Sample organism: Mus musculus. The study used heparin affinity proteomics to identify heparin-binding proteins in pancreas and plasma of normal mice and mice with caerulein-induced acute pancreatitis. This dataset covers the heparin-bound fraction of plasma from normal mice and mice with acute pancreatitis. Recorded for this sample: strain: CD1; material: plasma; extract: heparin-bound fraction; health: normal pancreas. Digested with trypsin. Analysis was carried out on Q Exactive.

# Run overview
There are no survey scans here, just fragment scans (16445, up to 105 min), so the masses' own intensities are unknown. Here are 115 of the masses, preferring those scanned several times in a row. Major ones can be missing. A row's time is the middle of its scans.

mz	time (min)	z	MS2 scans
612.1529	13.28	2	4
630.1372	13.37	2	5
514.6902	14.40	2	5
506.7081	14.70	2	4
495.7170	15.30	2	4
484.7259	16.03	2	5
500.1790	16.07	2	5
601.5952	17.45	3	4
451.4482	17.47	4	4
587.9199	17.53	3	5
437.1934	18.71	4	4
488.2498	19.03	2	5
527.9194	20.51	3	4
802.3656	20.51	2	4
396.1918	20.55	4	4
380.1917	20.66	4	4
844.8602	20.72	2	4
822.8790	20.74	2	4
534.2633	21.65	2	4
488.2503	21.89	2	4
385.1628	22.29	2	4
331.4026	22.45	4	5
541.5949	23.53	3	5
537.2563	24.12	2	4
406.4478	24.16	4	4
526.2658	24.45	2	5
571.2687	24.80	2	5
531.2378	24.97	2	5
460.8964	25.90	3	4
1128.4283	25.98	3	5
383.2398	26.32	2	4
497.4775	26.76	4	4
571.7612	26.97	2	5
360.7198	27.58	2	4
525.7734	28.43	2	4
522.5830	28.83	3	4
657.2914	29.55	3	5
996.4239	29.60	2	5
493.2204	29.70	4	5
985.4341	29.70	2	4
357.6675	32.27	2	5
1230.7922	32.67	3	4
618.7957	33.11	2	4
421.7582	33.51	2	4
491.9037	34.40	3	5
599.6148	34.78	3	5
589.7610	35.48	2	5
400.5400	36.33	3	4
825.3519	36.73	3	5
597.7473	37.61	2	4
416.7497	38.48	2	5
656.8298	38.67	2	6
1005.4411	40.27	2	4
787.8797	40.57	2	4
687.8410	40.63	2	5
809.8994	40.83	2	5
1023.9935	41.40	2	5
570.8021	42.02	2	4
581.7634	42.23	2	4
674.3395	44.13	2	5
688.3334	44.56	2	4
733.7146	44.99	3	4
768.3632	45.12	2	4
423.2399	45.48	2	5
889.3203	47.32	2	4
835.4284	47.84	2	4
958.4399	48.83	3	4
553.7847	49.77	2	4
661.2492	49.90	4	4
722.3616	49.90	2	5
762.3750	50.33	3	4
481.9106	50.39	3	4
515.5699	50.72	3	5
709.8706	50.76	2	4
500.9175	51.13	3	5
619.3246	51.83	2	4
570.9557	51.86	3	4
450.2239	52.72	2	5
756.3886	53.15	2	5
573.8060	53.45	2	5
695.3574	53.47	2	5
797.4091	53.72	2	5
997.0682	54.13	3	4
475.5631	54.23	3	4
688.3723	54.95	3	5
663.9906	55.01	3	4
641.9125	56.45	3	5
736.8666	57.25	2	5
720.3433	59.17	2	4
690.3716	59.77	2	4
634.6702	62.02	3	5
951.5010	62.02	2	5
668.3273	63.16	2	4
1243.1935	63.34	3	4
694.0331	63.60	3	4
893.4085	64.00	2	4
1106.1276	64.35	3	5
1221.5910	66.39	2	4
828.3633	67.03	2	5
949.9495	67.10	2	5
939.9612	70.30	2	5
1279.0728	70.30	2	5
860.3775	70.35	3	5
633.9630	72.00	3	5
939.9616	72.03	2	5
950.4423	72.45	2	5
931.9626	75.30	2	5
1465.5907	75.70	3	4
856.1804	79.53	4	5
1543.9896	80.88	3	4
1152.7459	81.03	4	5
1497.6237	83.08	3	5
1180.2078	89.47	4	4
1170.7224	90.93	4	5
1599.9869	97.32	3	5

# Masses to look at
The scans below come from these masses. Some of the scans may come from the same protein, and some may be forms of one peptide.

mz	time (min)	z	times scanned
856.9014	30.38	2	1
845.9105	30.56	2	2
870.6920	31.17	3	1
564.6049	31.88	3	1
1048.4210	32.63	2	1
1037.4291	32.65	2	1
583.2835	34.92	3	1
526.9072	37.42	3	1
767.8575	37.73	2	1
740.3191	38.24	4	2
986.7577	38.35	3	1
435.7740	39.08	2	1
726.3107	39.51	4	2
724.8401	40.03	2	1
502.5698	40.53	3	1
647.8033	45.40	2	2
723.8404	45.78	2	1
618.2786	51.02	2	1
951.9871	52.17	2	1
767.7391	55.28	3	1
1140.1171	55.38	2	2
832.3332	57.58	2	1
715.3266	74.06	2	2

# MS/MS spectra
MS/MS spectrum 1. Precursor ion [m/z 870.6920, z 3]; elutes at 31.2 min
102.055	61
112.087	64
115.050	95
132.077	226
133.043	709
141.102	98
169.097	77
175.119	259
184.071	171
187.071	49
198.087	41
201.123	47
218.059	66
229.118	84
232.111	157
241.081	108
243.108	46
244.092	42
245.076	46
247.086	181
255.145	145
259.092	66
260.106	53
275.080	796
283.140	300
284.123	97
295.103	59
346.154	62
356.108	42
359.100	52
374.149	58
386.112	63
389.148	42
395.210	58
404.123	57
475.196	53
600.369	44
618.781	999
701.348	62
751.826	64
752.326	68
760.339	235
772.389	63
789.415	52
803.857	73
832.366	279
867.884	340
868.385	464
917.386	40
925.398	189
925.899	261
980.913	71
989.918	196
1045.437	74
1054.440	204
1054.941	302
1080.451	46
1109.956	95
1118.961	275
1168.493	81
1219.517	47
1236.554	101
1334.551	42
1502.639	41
Peptide candidates:
#1 GGC[+57.0215]VEEEDAGSPADGC[+57.0215]TEAGGC[+57.0215]LRR: 99%
Annotated peaks:
618.781 → y(11)++
275.080 → b(3)+
133.043 → imm. C(cam)
868.385 → y(17)++ M+1
867.884 → y(17)++
1054.941 → y(20)++ M+1
832.366 → y(16)++
1118.961 → y(21)++
925.899 → y(18)++ M+1
175.119 → y(1)+
760.339 → y(14)++
1054.440 → y(20)++
989.918 → y(19)++
925.398 → y(18)++
247.086 → a(3)+
232.111 → int(C[+57.0215]V-CO)
241.081 → int(EE-H2O)
1236.554 → y(11)+
141.102 → int(PA-CO)
284.123 → int(PAD)
1109.956 → y(21)-H2O++
115.050 → b(2)+
229.118 → int(VE)
1168.493 → y(22)++
169.097 → int(PA)
1045.437 → y(20)-H2O++
803.857 → y(15)++
980.913 → y(19)-H2O++
752.326 → y(14)-NH3++ M+1
259.092 → int(EE)
218.059 → int(GC[+57.0215])
751.826 → y(14)-NH3++
112.087 → imm. R-NH3
772.389 → y(7)-NH3+
346.154 → a(4)+
701.348 → y(6)-NH3+
102.055 → imm. E
374.149 → b(4)+
395.210 → y(7)++
404.123 → int(ADGC[+57.0215])
260.106 → int(C[+57.0215]V)
789.415 → y(7)+
187.071 → int(DA)
1219.517 → y(11)-NH3+
201.123 → int(VE-CO)
245.076 → int(ED)
389.148 → int(C[+57.0215]VE)
244.092 → int(DAG)
1334.551 → y(12)-NH3+
1502.639 → y(14)-NH3+

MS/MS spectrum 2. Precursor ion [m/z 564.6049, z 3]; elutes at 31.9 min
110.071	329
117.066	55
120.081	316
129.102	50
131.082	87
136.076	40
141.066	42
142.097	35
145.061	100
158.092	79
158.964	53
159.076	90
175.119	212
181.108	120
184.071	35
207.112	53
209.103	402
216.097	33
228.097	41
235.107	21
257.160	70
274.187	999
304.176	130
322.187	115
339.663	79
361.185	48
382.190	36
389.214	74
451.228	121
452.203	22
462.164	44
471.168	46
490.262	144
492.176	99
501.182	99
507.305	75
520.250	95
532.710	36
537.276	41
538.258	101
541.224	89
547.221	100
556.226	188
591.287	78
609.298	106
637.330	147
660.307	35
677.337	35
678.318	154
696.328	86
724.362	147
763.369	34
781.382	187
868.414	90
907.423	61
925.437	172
Peptide candidates:
#1 HALQ[+0.9840]SASAGSGSFTDVR: 99%
Annotated peaks:
274.187 → y(2)+
209.103 → b(2)+
110.071 → imm. H
120.081 → imm. F
175.119 → y(1)+
781.382 → y(7)+
925.437 → y(9)+
678.318 → b(7)-H2O+
637.330 → y(5)+
724.362 → y(6)+
490.262 → y(4)+
304.176 → b(3)-H2O+
451.228 → b(4)+
181.108 → a(2)+
322.187 → b(3)+
609.298 → b(6)+
538.258 → b(5)+
145.061 → int(GS)
520.250 → b(5)-H2O+
868.414 → y(8)+
159.076 → int(SA)
131.082 → int(SA-CO)
696.328 → b(7)+
339.663 → b(7)-H2O++
158.092 → y(1)-NH3+
591.287 → b(6)-H2O+
389.214 → y(3)+
257.160 → y(2)-NH3+
907.423 → y(9)-H2O+
117.066 → int(GS-CO)
207.112 → int(SF-CO)
141.066 → int(SA-H2O)
382.190 → y(7)-H2O++
763.369 → y(7)-H2O+
216.097 → int(SAG)
235.107 → int(SF)

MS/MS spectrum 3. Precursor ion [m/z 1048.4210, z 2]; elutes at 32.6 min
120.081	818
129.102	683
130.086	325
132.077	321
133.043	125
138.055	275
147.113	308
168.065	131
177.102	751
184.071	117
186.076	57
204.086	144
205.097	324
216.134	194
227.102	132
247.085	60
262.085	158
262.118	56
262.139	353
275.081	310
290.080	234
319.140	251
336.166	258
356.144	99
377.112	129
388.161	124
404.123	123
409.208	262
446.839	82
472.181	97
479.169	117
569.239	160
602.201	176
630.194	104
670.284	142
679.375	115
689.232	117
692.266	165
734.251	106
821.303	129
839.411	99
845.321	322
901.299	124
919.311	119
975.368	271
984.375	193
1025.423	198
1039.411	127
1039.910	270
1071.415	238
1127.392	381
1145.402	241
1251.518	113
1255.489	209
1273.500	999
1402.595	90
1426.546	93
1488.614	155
Peptide candidates:
#1 GFNC[+57.0215]ESKPEPEETC[+57.0215]FDK with a sodium ion in place of a proton (+21.982 Da) (unlocalised): 90%
Annotated peaks:
120.081 → imm. F
177.102 → a(2)+
129.102 → y(1)-H2O+
262.139 → y(2)+
130.086 → y(1)-NH3+
205.097 → b(2)+
845.321 → b(7)+
275.081 → int(NC[+57.0215])
147.113 → y(1)+
975.368 → b(16)++
1039.910 → prec-NH3++
409.208 → y(3)+
319.140 → b(3)+
1071.415 → b(9)+
1025.423 → y(8)+
216.134 → int(SK)
602.201 → a(5)+
569.239 → y(4)+
262.085 → int(TC[+57.0215])
670.284 → y(5)+
227.102 → int(PE)
1039.411 → prec-H2O++
133.043 → imm. C(cam)
479.169 → b(4)+
1251.518 → y(10)+
630.194 → b(5)+
356.144 → int(EPE)
1426.546 → b(12)+
247.085 → int(NC[+57.0215]-CO)
262.118 → int(FN)

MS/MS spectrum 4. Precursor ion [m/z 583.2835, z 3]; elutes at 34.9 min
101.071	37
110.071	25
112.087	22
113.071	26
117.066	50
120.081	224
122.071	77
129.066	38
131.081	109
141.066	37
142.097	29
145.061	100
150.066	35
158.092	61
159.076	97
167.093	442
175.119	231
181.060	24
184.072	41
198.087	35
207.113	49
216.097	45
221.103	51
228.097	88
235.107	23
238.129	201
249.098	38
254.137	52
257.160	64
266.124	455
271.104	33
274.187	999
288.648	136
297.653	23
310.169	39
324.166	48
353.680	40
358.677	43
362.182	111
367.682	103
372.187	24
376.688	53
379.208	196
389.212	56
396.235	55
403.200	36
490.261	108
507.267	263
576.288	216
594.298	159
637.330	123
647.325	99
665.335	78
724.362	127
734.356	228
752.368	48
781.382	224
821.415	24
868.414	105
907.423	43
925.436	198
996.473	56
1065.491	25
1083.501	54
Relative to scan 2, the neutral mass is about 56.04 Da heavier. Shared peaks include scan 2's y(2)+, y(3)+, y(4)+, y(5)+, y(6)+, y(7)+, y(8)+ and y(9)+. Shifted by that mass: that scan's b(4)+ to 507.267, b(5)+ to 594.298, b(6)+ to 665.335, b(7)+ to 752.368.
Peptide candidates:
#1 [+57.0215]-HALQSASAGSGSFTDVR: 60%
#2 H[+57.0215]ALQSASAGSGSFTDVR: 15%
Annotated peaks, assuming the first:
274.187 → y(2)+
266.124 → b(2)+
167.093 → a(1)+
507.267 → b(4)+
175.119 → y(1)+
734.356 → b(7)-H2O+
781.382 → y(7)+
120.081 → imm. F
576.288 → b(5)-H2O+
238.129 → a(2)+
925.436 → y(9)+
379.208 → b(3)+
594.298 → b(5)+
288.648 → b(5)-H2O++
724.362 → y(6)+
637.330 → y(5)+
131.081 → int(SA-CO)
490.261 → y(4)+
868.414 → y(8)+
367.682 → b(7)-H2O++
145.061 → int(GS)
647.325 → b(6)-H2O+
159.076 → int(SA)
665.335 → b(6)+
257.160 → y(2)-NH3+
158.092 → y(1)-NH3+
389.212 → y(3)+
996.473 → y(10)+
1083.501 → y(11)+
376.688 → b(7)++
254.137 → b(4)++
117.066 → int(GS-CO)
207.113 → int(SF-CO)
752.368 → b(7)+
324.166 → b(6)-H2O++
216.097 → int(QS)
907.423 → y(9)-H2O+
353.680 → y(6)-H2O++
129.066 → int(AG)
141.066 → int(SA-H2O)
101.071 → imm. Q
403.200 → b(8)-H2O++
198.087 → int(QS-H2O)
110.071 → imm. H
1065.491 → y(11)-H2O+
372.187 → y(3)-NH3+
235.107 → int(SF)
297.653 → b(5)++
112.087 → imm. R-NH3

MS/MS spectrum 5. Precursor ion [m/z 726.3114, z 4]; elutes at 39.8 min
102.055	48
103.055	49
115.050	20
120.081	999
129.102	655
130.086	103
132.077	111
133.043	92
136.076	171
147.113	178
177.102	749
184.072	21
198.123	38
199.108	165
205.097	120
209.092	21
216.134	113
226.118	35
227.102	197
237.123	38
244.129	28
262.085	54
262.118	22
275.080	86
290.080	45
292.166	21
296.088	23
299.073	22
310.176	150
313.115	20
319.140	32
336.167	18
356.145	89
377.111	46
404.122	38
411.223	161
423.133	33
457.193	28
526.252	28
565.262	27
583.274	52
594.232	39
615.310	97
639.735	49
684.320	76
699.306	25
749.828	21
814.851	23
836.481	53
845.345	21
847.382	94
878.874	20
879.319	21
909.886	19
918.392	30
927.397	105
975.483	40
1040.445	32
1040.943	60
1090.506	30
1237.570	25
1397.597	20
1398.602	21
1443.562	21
Compared with scan 3, this peptide measures about 806.39 Da heavier. Recurring here: that scan's b(2)+, b(3)+ and y(1)+.
Peptide candidates:
#1 GFNC[+57.0215]ESKPEPEETC[+57.0215]FDKYTGN[+0.9840]TYK: 99%
Annotated peaks:
120.081 → imm. F
177.102 → a(2)+
129.102 → y(1)-H2O+
227.102 → int(PE)
147.113 → y(1)+
136.076 → imm. Y
199.108 → int(PE-CO)
411.223 → y(3)+
310.176 → y(2)+
205.097 → b(2)+
216.134 → int(SK)
927.397 → y(15)++
130.086 → y(1)-NH3+
847.382 → y(7)+
133.043 → imm. C(cam)
356.145 → int(EPE)
275.080 → int(NC[+57.0215])
684.320 → y(6)+
1040.943 → y(17)++ M+1
262.085 → int(TC[+57.0215])
583.274 → y(5)+
102.055 → imm. E
377.111 → int(C[+57.0215]ES)
290.080 → int(C[+57.0215]E)
975.483 → y(8)+
404.122 → int(NC[+57.0215]E)
198.123 → int(SK-H2O)
423.133 → int(C[+57.0215]FD)
319.140 → b(3)+
1040.445 → y(17)++
1090.506 → y(9)+
918.392 → y(15)-H2O++
457.193 → int(PEET)
244.129 → int(DK)
526.252 → y(4)+
565.262 → y(5)-H2O+
699.306 → y(11)++
1237.570 → y(10)+
262.118 → int(FN)
209.092 → int(PE-H2O)
1398.602 → y(11)+ M+1
749.828 → y(12)++
292.166 → y(2)-H2O+
1397.597 → y(11)+
878.874 → y(14)++

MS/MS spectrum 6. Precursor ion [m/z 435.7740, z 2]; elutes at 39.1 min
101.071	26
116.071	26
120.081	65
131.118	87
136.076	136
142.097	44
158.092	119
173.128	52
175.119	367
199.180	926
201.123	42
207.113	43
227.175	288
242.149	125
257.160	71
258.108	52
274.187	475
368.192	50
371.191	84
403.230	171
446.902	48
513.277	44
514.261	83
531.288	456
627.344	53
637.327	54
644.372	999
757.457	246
Peptide candidates:
#1 LLLQEVR: 99%
Annotated peaks:
644.372 → y(5)+
199.180 → a(2)+
274.187 → y(2)+
531.288 → y(4)+
175.119 → y(1)+
227.175 → b(2)+
757.457 → y(6)+
403.230 → y(3)+
242.149 → int(LQ)
158.092 → y(1)-NH3+
371.191 → int(LQE)
514.261 → y(4)-NH3+
257.160 → y(2)-NH3+
627.344 → y(5)-NH3+
258.108 → int(QE)
513.277 → y(4)-H2O+
101.071 → imm. Q

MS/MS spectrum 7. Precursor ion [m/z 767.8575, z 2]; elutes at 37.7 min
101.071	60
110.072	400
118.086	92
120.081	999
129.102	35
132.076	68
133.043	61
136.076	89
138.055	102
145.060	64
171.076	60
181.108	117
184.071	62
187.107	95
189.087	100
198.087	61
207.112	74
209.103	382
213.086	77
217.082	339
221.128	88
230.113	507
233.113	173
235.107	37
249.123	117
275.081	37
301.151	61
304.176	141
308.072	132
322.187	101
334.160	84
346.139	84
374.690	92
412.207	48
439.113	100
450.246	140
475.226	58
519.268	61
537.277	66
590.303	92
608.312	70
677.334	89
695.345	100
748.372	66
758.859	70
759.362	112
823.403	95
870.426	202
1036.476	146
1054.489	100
Peptide candidates:
#1 HALQSASAGSGSFTDV: 99%
Annotated peaks:
120.081 → imm. F
230.113 → int(ASA)
110.072 → imm. H
209.103 → b(2)+
217.082 → int(TD)
233.113 → y(2)+
1036.476 → b(12)-H2O+
304.176 → b(3)-H2O+
450.246 → b(4)+
181.108 → a(2)+
249.123 → int(FT)
759.362 → prec-H2O++ M+1
322.187 → b(3)+
1054.489 → b(12)+
695.345 → b(7)+
189.087 → int(TD-CO)
823.403 → b(9)+
590.303 → b(6)-H2O+
118.086 → y(1)+
374.690 → b(8)-H2O++
677.334 → b(7)-H2O+
221.128 → int(FT-CO)
334.160 → y(3)+
207.112 → int(SF-CO)
608.312 → b(6)+
758.859 → prec-H2O++
537.277 → b(5)+
748.372 → b(8)-H2O+
145.060 → int(GS)
519.268 → b(5)-H2O+
101.071 → imm. Q
475.226 → b(11)-H2O++
412.207 → b(9)++
235.107 → int(SF)

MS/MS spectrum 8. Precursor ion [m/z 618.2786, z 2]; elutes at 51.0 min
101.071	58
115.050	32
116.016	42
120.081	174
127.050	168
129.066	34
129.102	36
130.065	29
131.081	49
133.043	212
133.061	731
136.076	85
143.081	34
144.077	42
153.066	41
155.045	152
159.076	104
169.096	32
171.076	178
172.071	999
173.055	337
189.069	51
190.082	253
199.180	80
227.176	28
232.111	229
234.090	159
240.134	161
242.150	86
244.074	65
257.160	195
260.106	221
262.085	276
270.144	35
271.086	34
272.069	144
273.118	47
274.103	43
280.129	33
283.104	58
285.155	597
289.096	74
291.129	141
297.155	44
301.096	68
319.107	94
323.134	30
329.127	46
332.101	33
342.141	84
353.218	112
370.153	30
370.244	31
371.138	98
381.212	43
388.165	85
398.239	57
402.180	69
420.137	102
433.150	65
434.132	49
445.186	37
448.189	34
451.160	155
Peptide candidates:
#1 GNLLQC[+57.0215]VC[+57.0215]TGN: 99%
Annotated peaks:
172.071 → b(2)+
133.061 → y(1)+
285.155 → b(3)+
173.055 → y(2)-NH3+
262.085 → int(C[+57.0215]T)
190.082 → y(2)+
232.111 → int(C[+57.0215]V-CO)
260.106 → int(C[+57.0215]V)
133.043 → imm. C(cam)
257.160 → a(3)+
234.090 → int(C[+57.0215]T-CO)
451.160 → y(4)+
155.045 → b(2)-NH3+
291.129 → y(3)+
159.076 → int(TG)
420.137 → int(C[+57.0215]VC[+57.0215])
319.107 → int(C[+57.0215]TG)
242.150 → int(LQ)
388.165 → int(QC[+57.0215]V)
199.180 → int(LL-CO)
289.096 → int(QC[+57.0215])
402.180 → int(LQC[+57.0215])
301.096 → int(C[+57.0215]TG-H2O)
433.150 → y(4)-H2O+
244.074 → int(C[+57.0215]T-H2O)
101.071 → imm. Q
398.239 → b(4)+
434.132 → y(4)-NH3+
131.081 → int(TG-CO)
273.118 → y(3)-H2O+
381.212 → b(4)-NH3+
274.103 → y(3)-NH3+
144.077 → a(2)+
115.050 → y(1)-H2O+
370.244 → a(4)+
227.176 → int(LL)

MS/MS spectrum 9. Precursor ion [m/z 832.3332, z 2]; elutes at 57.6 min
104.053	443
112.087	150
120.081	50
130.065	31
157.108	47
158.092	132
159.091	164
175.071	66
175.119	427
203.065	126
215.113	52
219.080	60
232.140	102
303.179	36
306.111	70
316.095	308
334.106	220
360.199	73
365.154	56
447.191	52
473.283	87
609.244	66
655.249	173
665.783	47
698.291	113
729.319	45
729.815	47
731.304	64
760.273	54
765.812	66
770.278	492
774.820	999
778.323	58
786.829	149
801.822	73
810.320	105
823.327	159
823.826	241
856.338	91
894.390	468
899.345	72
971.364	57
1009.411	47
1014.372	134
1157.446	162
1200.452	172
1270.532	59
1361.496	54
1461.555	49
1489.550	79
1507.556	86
Peptide candidates: not identified

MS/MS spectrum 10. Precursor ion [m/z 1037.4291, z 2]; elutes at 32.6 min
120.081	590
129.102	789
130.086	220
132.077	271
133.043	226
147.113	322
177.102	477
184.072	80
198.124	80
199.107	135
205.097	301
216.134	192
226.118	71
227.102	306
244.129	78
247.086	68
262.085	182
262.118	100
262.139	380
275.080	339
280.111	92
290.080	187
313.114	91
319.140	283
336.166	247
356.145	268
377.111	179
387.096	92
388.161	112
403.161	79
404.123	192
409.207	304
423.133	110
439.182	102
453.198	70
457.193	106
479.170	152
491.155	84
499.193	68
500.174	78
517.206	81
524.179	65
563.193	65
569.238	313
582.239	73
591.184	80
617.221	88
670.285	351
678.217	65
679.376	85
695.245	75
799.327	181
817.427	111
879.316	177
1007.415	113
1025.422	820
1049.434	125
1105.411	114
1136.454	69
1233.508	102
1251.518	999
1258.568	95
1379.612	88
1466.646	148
Compared with scan 3, this peptide measures about 21.98 Da lighter. Shared peaks include scan 3's b(4)+, y(1)+, y(2)+, y(3)+, y(4)+, y(5)+, y(8)+ and y(10)+. Shifted by that mass: that scan's b(9)+ to 1049.434.
Peptide candidates:
#1 GFNC[+57.0215]ESKPEPEETC[+57.0215]FDK: 99%
Annotated peaks:
1251.518 → y(10)+
1025.422 → y(8)+
129.102 → y(1)-H2O+
120.081 → imm. F
177.102 → a(2)+
262.139 → y(2)+
670.285 → y(5)+
275.080 → int(NC[+57.0215])
147.113 → y(1)+
569.238 → y(4)+
227.102 → int(PE)
409.207 → y(3)+
205.097 → b(2)+
319.140 → b(3)+
356.145 → int(EPE)
133.043 → imm. C(cam)
130.086 → y(1)-NH3+
216.134 → int(SK)
404.123 → int(NC[+57.0215]E)
290.080 → int(C[+57.0215]E)
262.085 → int(TC[+57.0215])
799.327 → y(6)+
377.111 → int(C[+57.0215]ES)
479.170 → b(4)+
1466.646 → y(12)+
199.107 → int(PE-CO)
1049.434 → b(9)+
1007.415 → y(8)-H2O+
423.133 → int(C[+57.0215]FD)
457.193 → int(PEET)
1233.508 → y(10)-H2O+
262.118 → int(FN)
617.221 → int(PEETC[+57.0215])
1379.612 → y(11)+
491.155 → int(NC[+57.0215]ES)
198.124 → int(SK-H2O)
591.184 → b(5)-NH3+
244.129 → y(2)-H2O+
695.245 → b(6)+
582.239 → int(PEPEE)
453.198 → int(PEPE)
1136.454 → y(9)-H2O+
247.086 → int(NC[+57.0215]-CO)
524.179 → int(TC[+57.0215]FD)
678.217 → b(6)-NH3+

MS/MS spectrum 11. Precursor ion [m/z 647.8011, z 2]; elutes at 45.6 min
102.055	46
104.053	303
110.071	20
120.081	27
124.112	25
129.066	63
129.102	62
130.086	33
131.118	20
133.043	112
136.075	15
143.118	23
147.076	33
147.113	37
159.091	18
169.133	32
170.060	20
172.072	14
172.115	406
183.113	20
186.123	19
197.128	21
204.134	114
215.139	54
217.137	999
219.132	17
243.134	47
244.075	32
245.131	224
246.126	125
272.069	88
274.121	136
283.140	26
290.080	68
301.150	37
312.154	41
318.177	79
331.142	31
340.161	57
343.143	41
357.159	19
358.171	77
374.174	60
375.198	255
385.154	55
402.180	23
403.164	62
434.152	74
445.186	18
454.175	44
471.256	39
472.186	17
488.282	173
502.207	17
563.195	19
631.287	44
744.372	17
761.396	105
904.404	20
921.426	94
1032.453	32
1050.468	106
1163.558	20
Peptide candidates:
#1 MLEC[+57.0215]LC[+57.0215]LGNGK: 99%
Annotated peaks:
217.137 → a(2)+
104.053 → imm. M
375.198 → y(4)+
245.131 → b(2)+
488.282 → y(5)+
274.121 → int(C[+57.0215]L)
246.126 → int(C[+57.0215]L-CO)
204.134 → y(2)+
133.043 → imm. C(cam)
1050.468 → y(9)+
761.396 → y(7)+
921.426 → y(8)+
272.069 → int(EC[+57.0215]-H2O)
318.177 → y(3)+
358.171 → y(4)-NH3+
434.152 → int(C[+57.0215]LC[+57.0215])
290.080 → int(EC[+57.0215])
403.164 → int(LEC[+57.0215])
129.102 → y(1)-H2O+
374.174 → b(3)+
385.154 → int(LEC[+57.0215]-H2O)
215.139 → int(LE-CO)
243.134 → int(LE)
102.055 → imm. E
631.287 → y(6)-NH3+
471.256 → y(5)-NH3+
147.113 → y(1)+
301.150 → y(3)-NH3+
130.086 → y(1)-NH3+
1032.453 → y(9)-H2O+
331.142 → int(C[+57.0215]LG)
1163.558 → y(10)+
904.404 → y(8)-NH3+
186.123 → y(2)-H2O+
563.195 → int(EC[+57.0215]LC[+57.0215])
445.186 → int(C[+57.0215]LGN)
744.372 → y(7)-NH3+
172.072 → int(GN)

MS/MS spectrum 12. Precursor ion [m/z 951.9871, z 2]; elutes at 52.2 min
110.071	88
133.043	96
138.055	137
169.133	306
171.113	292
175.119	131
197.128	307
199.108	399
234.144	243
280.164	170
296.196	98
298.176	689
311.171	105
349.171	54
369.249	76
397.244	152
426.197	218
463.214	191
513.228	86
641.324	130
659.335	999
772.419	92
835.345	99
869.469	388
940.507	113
Peptide candidates:
#1 TPVVGTFC[+57.0215]TAPLPVNDSK: 99%
Annotated peaks:
659.335 → y(6)+
298.176 → b(3)+
199.108 → b(2)+
869.469 → y(8)+
197.128 → int(PV)
169.133 → int(PV-CO)
171.113 → a(2)+
234.144 → y(2)+
426.197 → int(PVND)
463.214 → y(4)+
280.164 → b(3)-H2O+
397.244 → b(4)+
641.324 → y(6)-H2O+
940.507 → y(9)+
311.171 → int(PVN)
296.196 → int(PVV)
133.043 → imm. C(cam)
772.419 → y(7)+
513.228 → int(PVNDS)
369.249 → a(4)+
349.171 → y(3)+

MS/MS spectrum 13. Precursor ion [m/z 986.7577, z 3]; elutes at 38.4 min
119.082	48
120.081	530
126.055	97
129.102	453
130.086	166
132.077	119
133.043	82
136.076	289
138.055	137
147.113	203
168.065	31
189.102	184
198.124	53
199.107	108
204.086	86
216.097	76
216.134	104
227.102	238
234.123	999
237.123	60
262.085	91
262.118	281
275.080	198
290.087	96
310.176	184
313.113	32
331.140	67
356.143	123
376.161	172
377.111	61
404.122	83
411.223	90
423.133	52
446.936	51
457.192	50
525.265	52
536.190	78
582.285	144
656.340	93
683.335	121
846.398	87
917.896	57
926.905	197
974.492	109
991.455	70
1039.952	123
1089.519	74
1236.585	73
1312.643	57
Compared with scan 5, the neutral mass is about 56.03 Da heavier. The peaks in common include scan 5's y(1)+, y(2)+ and y(3)+. Moved by the same mass: scan 5's y(4)+ to 582.285 (y(5)+ here).
Peptide candidates:
#1 [+57.0215]-GFNC[+57.0215]ESKPEPEETC[+57.0215]FDKYTGNTYK: 75%
Annotated peaks:
234.123 → a(2)+
120.081 → imm. F
129.102 → y(1)-H2O+
136.076 → imm. Y
262.118 → b(2)+
227.102 → int(PE)
147.113 → y(1)+
275.080 → int(NC[+57.0215])
926.905 → y(15)++
310.176 → y(2)+
376.161 → b(3)+
130.086 → y(1)-NH3+
582.285 → y(5)+
356.143 → int(EPE)
1039.952 → y(17)++
683.335 → y(6)+
974.492 → y(8)+
199.107 → int(PE-CO)
216.134 → int(SK)
262.085 → int(TC[+57.0215])
411.223 → y(3)+
846.398 → y(7)+
404.122 → int(NC[+57.0215]E)
133.043 → imm. C(cam)
536.190 → b(4)+
216.097 → int(NT)
1089.519 → y(9)+
1236.585 → y(10)+
377.111 → int(C[+57.0215]ES)
917.896 → y(15)-H2O++
198.124 → int(SK-H2O)
423.133 → int(C[+57.0215]FD)
525.265 → y(4)+
457.192 → int(PEET)

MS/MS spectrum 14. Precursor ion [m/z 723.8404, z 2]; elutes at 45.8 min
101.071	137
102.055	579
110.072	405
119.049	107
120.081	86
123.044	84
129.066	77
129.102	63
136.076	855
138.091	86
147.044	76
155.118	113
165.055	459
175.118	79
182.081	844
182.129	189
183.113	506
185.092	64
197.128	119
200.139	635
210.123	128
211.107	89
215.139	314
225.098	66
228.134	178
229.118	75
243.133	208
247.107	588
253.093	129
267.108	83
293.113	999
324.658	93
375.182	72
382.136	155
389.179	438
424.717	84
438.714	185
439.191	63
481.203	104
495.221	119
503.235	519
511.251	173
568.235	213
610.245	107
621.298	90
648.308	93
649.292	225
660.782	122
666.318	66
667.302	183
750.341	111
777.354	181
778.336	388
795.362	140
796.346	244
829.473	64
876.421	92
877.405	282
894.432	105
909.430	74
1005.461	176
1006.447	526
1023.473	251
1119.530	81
Peptide candidates:
#1 QVSVDHEVEIEY: 99%
Annotated peaks:
293.113 → y(2)-H2O+
136.076 → imm. Y
182.081 → y(1)+
200.139 → a(2)+
102.055 → imm. E
1006.447 → b(9)-NH3+
503.235 → b(9)-H2O++
389.179 → b(7)-H2O++
110.072 → imm. H
778.336 → b(7)-NH3+
215.139 → int(EI-CO)
877.405 → b(8)-NH3+
1023.473 → b(9)+
649.292 → b(6)-NH3+
243.133 → int(EI)
438.714 → b(8)-H2O++
777.354 → b(7)-H2O+
228.134 → b(2)+
1005.461 → b(9)-H2O+
511.251 → b(5)-H2O+
382.136 → int(DHE)
795.362 → b(7)+
101.071 → a(1)+
253.093 → int(DH)
210.123 → b(2)-H2O+
495.221 → int(HEVE)
894.432 → b(8)+
481.203 → int(VDHE)
324.658 → b(6)-H2O++
648.308 → b(6)-H2O+
876.421 → b(8)-H2O+
211.107 → b(2)-NH3+
267.108 → int(HE)
1119.530 → b(10)-NH3+
229.118 → int(EV)
666.318 → b(6)+
225.098 → int(DH-CO)
439.191 → int(SVDH)

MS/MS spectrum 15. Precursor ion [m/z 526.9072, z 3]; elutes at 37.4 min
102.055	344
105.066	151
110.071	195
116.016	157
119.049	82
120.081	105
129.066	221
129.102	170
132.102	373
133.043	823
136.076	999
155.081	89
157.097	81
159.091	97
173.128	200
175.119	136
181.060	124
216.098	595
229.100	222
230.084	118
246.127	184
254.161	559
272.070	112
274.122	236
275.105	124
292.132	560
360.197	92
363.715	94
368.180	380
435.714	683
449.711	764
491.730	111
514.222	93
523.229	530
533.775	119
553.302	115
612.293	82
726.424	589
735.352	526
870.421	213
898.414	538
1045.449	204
Peptide candidates:
#1 RPHETGGYM[+15.9949]LEC[+57.0215]L: 99%
Annotated peaks:
136.076 → imm. Y
133.043 → imm. C(cam)
449.711 → b(8)++
216.098 → int(TGG)
292.132 → y(2)+
254.161 → b(2)+
898.414 → b(8)+
523.229 → b(9)++
735.352 → b(7)+
368.180 → b(7)++
132.102 → y(1)+
102.055 → imm. E
274.122 → y(2)-H2O+
870.421 → a(8)+
1045.449 → b(9)+
110.071 → imm. H
514.222 → b(9)-H2O++

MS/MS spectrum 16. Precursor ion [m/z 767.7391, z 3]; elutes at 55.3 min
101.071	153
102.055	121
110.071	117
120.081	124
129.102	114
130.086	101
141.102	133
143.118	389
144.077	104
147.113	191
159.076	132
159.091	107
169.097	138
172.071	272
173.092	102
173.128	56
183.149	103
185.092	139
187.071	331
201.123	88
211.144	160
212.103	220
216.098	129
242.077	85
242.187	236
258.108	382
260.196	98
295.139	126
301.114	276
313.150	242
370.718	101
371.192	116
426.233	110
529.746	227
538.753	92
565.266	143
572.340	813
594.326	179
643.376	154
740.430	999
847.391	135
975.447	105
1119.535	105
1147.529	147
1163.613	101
Peptide candidates:
#1 NGESQPLVQTAVTTIPAPTNLK with a sodium ion in place of a proton (+21.982 Da) (unlocalised): 40%
Annotated peaks:
740.430 → y(7)+
572.340 → y(5)+
172.071 → b(2)+
313.150 → int(SQP)
242.187 → y(2)-H2O+
147.113 → y(1)+
594.326 → int(PAPTNL)
643.376 → y(6)+
101.071 → imm. Q
1147.529 → b(11)+
847.391 → b(8)+
295.139 → int(SQP-H2O)
129.102 → y(1)-H2O+
426.233 → int(SQPL)
1119.535 → a(11)+
975.447 → b(9)+
144.077 → a(2)+
370.718 → y(7)++
130.086 → y(1)-NH3+
260.196 → y(2)+

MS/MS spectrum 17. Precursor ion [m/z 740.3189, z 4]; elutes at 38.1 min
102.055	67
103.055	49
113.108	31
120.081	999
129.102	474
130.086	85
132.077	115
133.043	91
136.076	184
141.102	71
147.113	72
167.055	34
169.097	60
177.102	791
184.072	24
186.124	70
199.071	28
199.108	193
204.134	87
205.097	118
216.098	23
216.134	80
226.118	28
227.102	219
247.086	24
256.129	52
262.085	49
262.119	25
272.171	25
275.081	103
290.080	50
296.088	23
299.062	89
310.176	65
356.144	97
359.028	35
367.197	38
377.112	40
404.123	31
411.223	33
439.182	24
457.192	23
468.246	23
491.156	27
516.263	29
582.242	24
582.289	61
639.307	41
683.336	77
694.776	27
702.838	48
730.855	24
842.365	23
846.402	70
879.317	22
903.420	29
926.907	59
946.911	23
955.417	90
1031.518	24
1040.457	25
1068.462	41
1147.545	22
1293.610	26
Peptide candidates: unidentified

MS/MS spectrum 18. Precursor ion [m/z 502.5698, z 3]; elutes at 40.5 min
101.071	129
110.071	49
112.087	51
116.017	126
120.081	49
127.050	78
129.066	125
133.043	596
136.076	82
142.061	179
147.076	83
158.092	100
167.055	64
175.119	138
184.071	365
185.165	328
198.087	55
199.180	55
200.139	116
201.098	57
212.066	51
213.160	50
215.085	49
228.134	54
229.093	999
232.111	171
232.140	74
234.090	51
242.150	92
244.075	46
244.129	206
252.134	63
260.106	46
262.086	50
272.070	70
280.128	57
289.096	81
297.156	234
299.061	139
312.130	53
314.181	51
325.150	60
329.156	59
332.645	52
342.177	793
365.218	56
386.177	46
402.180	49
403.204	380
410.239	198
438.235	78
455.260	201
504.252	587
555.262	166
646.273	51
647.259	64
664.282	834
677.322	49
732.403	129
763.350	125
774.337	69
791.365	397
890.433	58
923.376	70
Peptide candidates:
#1 [+57.0215]-GNLLQC[+57.0215]VC[+57.0215]TGNGR: 70%
Annotated peaks:
229.093 → b(2)+
664.282 → y(6)+
342.177 → b(3)+
133.043 → imm. C(cam)
504.252 → y(5)+
403.204 → y(4)+
455.260 → b(4)+
232.111 → int(C[+57.0215]V-CO)
175.119 → y(1)+
101.071 → imm. Q
763.350 → y(7)+
200.139 → int(NL-CO)
158.092 → y(1)-NH3+
242.150 → int(LQ)
289.096 → int(QC[+57.0215])
438.235 → b(4)-NH3+
232.140 → y(2)+
923.376 → y(8)+
647.259 → y(6)-NH3+
325.150 → b(3)-NH3+
329.156 → y(3)-NH3+
201.098 → a(2)+
228.134 → int(NL)
332.645 → y(6)++
234.090 → int(C[+57.0215]T-CO)
112.087 → imm. R-NH3
212.066 → b(2)-NH3+
646.273 → y(6)-H2O+
314.181 → a(3)+
262.086 → int(C[+57.0215]T)
402.180 → int(LQC[+57.0215])
260.106 → int(C[+57.0215]V)
386.177 → y(4)-NH3+
244.075 → int(C[+57.0215]T-H2O)

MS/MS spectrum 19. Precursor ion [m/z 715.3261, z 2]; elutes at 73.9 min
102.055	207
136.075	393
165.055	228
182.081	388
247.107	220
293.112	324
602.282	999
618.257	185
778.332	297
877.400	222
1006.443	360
Against scan 14, the neutral mass is about 17.03 Da lighter. The peaks in common include that scan's y(1)+. Moved by the same mass: that scan's b(7)+ to 778.332, b(8)+ to 877.400, b(9)+ to 1006.443.
Peptide candidates:
#1 [-17.0265]-QVSVDHEVEIEY: 90%
Annotated peaks:
136.075 → imm. Y
182.081 → y(1)+
1006.443 → b(9)+
293.112 → y(2)-H2O+
778.332 → b(7)+
877.400 → b(8)+
102.055 → imm. E

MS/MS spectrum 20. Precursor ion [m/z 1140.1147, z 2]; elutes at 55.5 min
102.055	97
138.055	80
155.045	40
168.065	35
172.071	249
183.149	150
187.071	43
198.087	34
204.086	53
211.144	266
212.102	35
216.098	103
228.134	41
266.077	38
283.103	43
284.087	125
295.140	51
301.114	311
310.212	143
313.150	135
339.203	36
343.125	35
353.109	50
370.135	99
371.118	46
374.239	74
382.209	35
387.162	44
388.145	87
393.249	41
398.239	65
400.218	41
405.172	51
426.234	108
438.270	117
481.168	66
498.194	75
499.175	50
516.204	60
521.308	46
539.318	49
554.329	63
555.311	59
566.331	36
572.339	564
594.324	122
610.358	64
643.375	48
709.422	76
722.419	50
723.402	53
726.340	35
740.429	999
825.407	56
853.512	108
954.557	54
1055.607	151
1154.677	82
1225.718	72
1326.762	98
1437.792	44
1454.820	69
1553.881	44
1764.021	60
Peptide candidates:
#1 NGESQPLVQTAVTTIPAPTNLK: 99%
Annotated peaks:
740.429 → y(7)+
572.339 → y(5)+
301.114 → b(3)+
211.144 → int(PL)
172.071 → b(2)+
1055.607 → y(10)+
183.149 → int(PL-CO)
310.212 → int(PLV)
313.150 → int(SQP)
284.087 → b(3)-NH3+
594.324 → int(PAPTNL)
438.270 → int(QPLV)
426.234 → int(SQPL)
853.512 → y(8)+
216.098 → int(SQ)
370.135 → b(4)-H2O+
1326.762 → y(13)+
102.055 → imm. E
388.145 → b(4)+
1154.677 → y(11)+
498.194 → b(5)-H2O+
374.239 → y(3)+
1225.718 → y(12)+
1454.820 → y(14)+
610.358 → int(PLVQTA)
554.329 → y(5)-H2O+
516.204 → b(5)+
1764.021 → y(17)+
555.311 → y(5)-NH3+
825.407 → b(8)+
954.557 → y(9)+
723.402 → y(7)-NH3+
295.140 → int(SQP-H2O)
499.175 → b(5)-NH3+
722.419 → y(7)-H2O+
539.318 → int(PLVQT)
643.375 → y(6)+
371.118 → b(4)-NH3+
1437.792 → y(14)-NH3+
1553.881 → y(15)+
187.071 → int(GE)
283.103 → b(3)-H2O+
400.218 → int(VQTA)
228.134 → int(VQ)
155.045 → b(2)-NH3+
339.203 → int(QPL)
726.340 → b(7)+
198.087 → int(SQ-H2O)

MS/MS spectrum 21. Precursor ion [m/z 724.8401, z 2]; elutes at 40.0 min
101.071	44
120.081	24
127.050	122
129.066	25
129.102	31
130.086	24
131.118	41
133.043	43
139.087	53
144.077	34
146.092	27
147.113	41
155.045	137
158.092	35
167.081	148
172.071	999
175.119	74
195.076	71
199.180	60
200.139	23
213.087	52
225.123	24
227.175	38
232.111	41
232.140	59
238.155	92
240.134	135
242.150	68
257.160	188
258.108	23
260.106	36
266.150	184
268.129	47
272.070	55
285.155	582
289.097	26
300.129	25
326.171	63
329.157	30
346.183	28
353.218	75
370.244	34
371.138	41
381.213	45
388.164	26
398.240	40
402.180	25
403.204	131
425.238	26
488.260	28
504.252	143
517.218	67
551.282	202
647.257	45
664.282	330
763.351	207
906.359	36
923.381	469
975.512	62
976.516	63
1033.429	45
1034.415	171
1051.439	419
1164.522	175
Compared with scan 8, the neutral mass is about 213.12 Da heavier. Shared peaks include scan 8's b(2)+, b(3)+ and b(4)+. Shifted by that mass: scan 8's y(1)+ to 346.183 (y(3)+ here), y(2)+ to 403.204 (y(4)+ here), y(3)+ to 504.252 (y(5)+ here), y(4)+ to 664.282 (y(6)+ here).
Peptide candidates:
#1 GNLLQC[+57.0215]VC[+57.0215]TGNGR: 99%
Annotated peaks:
172.071 → b(2)+
285.155 → b(3)+
923.381 → y(8)+
1051.439 → y(9)+
664.282 → y(6)+
763.351 → y(7)+
257.160 → a(3)+
1164.522 → y(10)+
1034.415 → y(9)-NH3+
504.252 → y(5)+
155.045 → b(2)-NH3+
403.204 → y(4)+
175.119 → y(1)+
242.150 → int(LQ)
517.218 → y(9)-H2O++
199.180 → int(LL-CO)
232.140 → y(2)+
268.129 → b(3)-NH3+
1033.429 → y(9)-H2O+
647.257 → y(6)-NH3+
381.213 → b(4)-NH3+
101.071 → imm. Q
133.043 → imm. C(cam)
232.111 → int(C[+57.0215]V-CO)
398.240 → b(4)+
227.175 → int(LL)
906.359 → y(8)-NH3+
260.106 → int(C[+57.0215]V)
158.092 → y(1)-NH3+
370.244 → a(4)+
144.077 → a(2)+
329.157 → y(3)-NH3+
346.183 → y(3)+
388.164 → int(QC[+57.0215]V)
289.097 → int(QC[+57.0215])
402.180 → int(LQC[+57.0215])

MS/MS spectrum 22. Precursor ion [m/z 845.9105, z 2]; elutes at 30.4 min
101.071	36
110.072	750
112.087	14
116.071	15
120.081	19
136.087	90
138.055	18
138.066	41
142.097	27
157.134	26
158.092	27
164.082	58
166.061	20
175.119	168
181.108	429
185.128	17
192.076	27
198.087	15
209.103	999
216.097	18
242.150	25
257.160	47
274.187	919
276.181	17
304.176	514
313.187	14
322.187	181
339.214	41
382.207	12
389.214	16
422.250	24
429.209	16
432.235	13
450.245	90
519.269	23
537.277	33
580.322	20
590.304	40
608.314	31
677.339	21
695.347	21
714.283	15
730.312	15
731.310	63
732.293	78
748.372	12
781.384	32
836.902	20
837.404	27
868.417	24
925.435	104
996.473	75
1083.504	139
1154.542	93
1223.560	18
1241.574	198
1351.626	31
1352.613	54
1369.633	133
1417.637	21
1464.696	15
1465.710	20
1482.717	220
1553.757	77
Compared with scan 2, this peptide measures about 0.99 Da lighter. The peaks in common include that scan's b(2)+, b(3)+, y(1)+, y(2)+, y(3)+, y(7)+, y(8)+ and y(9)+. Shifted by that mass: scan 2's b(4)+ to 450.245, b(5)+ to 537.277, b(6)+ to 608.314, b(7)+ to 695.347.
Peptide candidates:
#1 HALQSASAGSGSFTDVR: 99%
Annotated peaks:
209.103 → b(2)+
274.187 → y(2)+
110.072 → imm. H
304.176 → b(3)-H2O+
181.108 → a(2)+
1482.717 → y(15)+
1241.574 → y(13)+
322.187 → b(3)+
175.119 → y(1)+
1083.504 → y(11)+
1369.633 → y(14)+
925.435 → y(9)+
1154.542 → y(12)+
450.245 → b(4)+
1553.757 → y(16)+
996.473 → y(10)+
1352.613 → y(14)-NH3+
257.160 → y(2)-NH3+
590.304 → b(6)-H2O+
101.071 → imm. Q
537.277 → b(5)+
781.384 → y(7)+
608.314 → b(6)+
1351.626 → y(14)-H2O+
837.404 → prec-NH3++
158.092 → y(1)-NH3+
157.134 → int(AL-CO)
242.150 → int(LQ)
868.417 → y(8)+
422.250 → a(4)+
519.269 → b(5)-H2O+
677.339 → b(7)-H2O+
1417.637 → b(15)+
695.347 → b(7)+
580.322 → a(6)+
1465.710 → y(15)-H2O+ M+1
836.902 → prec-H2O++
120.081 → imm. F
1223.560 → y(13)-H2O+
216.097 → int(QS)
185.128 → int(AL)
389.214 → y(3)+
1464.696 → y(15)-H2O+
198.087 → int(QS-H2O)
313.187 → int(ALQ)
112.087 → imm. R-NH3
432.235 → b(4)-H2O+
748.372 → b(8)-H2O+

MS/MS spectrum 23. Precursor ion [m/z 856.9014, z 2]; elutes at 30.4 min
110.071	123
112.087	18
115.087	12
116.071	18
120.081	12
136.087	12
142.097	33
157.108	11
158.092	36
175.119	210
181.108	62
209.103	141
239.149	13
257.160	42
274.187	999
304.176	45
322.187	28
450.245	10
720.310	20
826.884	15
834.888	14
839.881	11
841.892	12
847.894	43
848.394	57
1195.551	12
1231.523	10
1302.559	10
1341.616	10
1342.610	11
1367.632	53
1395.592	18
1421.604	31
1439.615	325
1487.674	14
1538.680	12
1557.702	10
Peptide candidates:
#1 HALQSASAGSGSFTDVR + a sodium ion in place of a proton (+21.982 Da) (site open): 40%
Annotated peaks:
274.187 → y(2)+
1439.615 → b(15)+
175.119 → y(1)+
209.103 → b(2)+
110.071 → imm. H
181.108 → a(2)+
848.394 → prec-NH3++
304.176 → b(3)-H2O+
847.894 → prec-H2O++
257.160 → y(2)-NH3+
158.092 → y(1)-NH3+
1421.604 → b(15)-H2O+
322.187 → b(3)+
720.310 → b(15)++
112.087 → imm. R-NH3
1487.674 → y(15)-NH3+
120.081 → imm. F
1538.680 → b(16)+
157.108 → y(1)-H2O+
450.245 → b(4)+

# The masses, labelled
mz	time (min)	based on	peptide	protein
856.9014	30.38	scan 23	HALQSASAGSGSFTDVR plus a sodium ion in place of a proton (+21.982 Da), site not determined (only a guess)	Fn1, if the peptide is right
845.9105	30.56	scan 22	HALQSASAGSGSFTDVR	Fn1
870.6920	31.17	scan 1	GGC[+57.0215]VEEEDAGSPADGC[+57.0215]TEAGGC[+57.0215]LRR	Igfbp6
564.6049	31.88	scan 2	HALQ[+0.9840]SASAGSGSFTDVR	Fn1
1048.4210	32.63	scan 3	GFNC[+57.0215]ESKPEPEETC[+57.0215]FDK with a sodium ion in place of a proton (+21.982 Da) (unlocalised)	Fn1
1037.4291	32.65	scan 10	GFNC[+57.0215]ESKPEPEETC[+57.0215]FDK	Fn1
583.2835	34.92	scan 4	[+57.0215]-HALQSASAGSGSFTDVR (uncertain)	Fn1, if the peptide is right
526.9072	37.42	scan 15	RPHETGGYM[+15.9949]LEC[+57.0215]L	Fn1
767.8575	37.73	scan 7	HALQSASAGSGSFTDV	Fn1
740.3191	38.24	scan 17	unknown	-
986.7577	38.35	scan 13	[+57.0215]-GFNC[+57.0215]ESKPEPEETC[+57.0215]FDKYTGNTYK (uncertain)	Fn1, if the peptide is right
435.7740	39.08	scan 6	LLLQEVR	Pzp
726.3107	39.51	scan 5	GFNC[+57.0215]ESKPEPEETC[+57.0215]FDKYTGN[+0.9840]TYK	Fn1
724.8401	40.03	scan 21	GNLLQC[+57.0215]VC[+57.0215]TGNGR	Fn1
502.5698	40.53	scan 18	[+57.0215]-GNLLQC[+57.0215]VC[+57.0215]TGNGR (uncertain)	Fn1, if the peptide is right
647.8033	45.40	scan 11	MLEC[+57.0215]LC[+57.0215]LGNGK	Fn1
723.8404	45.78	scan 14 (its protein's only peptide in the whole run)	QVSVDHEVEIEY	Fgg (rests on one peptide)
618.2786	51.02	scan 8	GNLLQC[+57.0215]VC[+57.0215]TGN	Fn1
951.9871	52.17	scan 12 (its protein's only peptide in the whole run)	TPVVGTFC[+57.0215]TAPLPVNDSK	Pla1a (rests on one peptide)
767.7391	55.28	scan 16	NGESQPLVQTAVTTIPAPTNLK with a sodium ion in place of a proton (+21.982 Da); the site is not settled (only a guess)	a variant or close relative of Fn1, if the peptide is right
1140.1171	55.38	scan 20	NGESQPLVQTAVTTIPAPTNLK	a variant or close relative of Fn1
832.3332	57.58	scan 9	unknown	-
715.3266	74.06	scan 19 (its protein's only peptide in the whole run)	[-17.0265]-QVSVDHEVEIEY	Fgg (rests on one peptide)

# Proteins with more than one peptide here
- Scans 2, 3, 5, 7, 8, 10, 11, 15, 20, 21 and 22: 9 peptides of Fibronectin (Fn1, P11276) or of its close relatives. Scans 4, 13, 16, 18 and 23 may belong here too.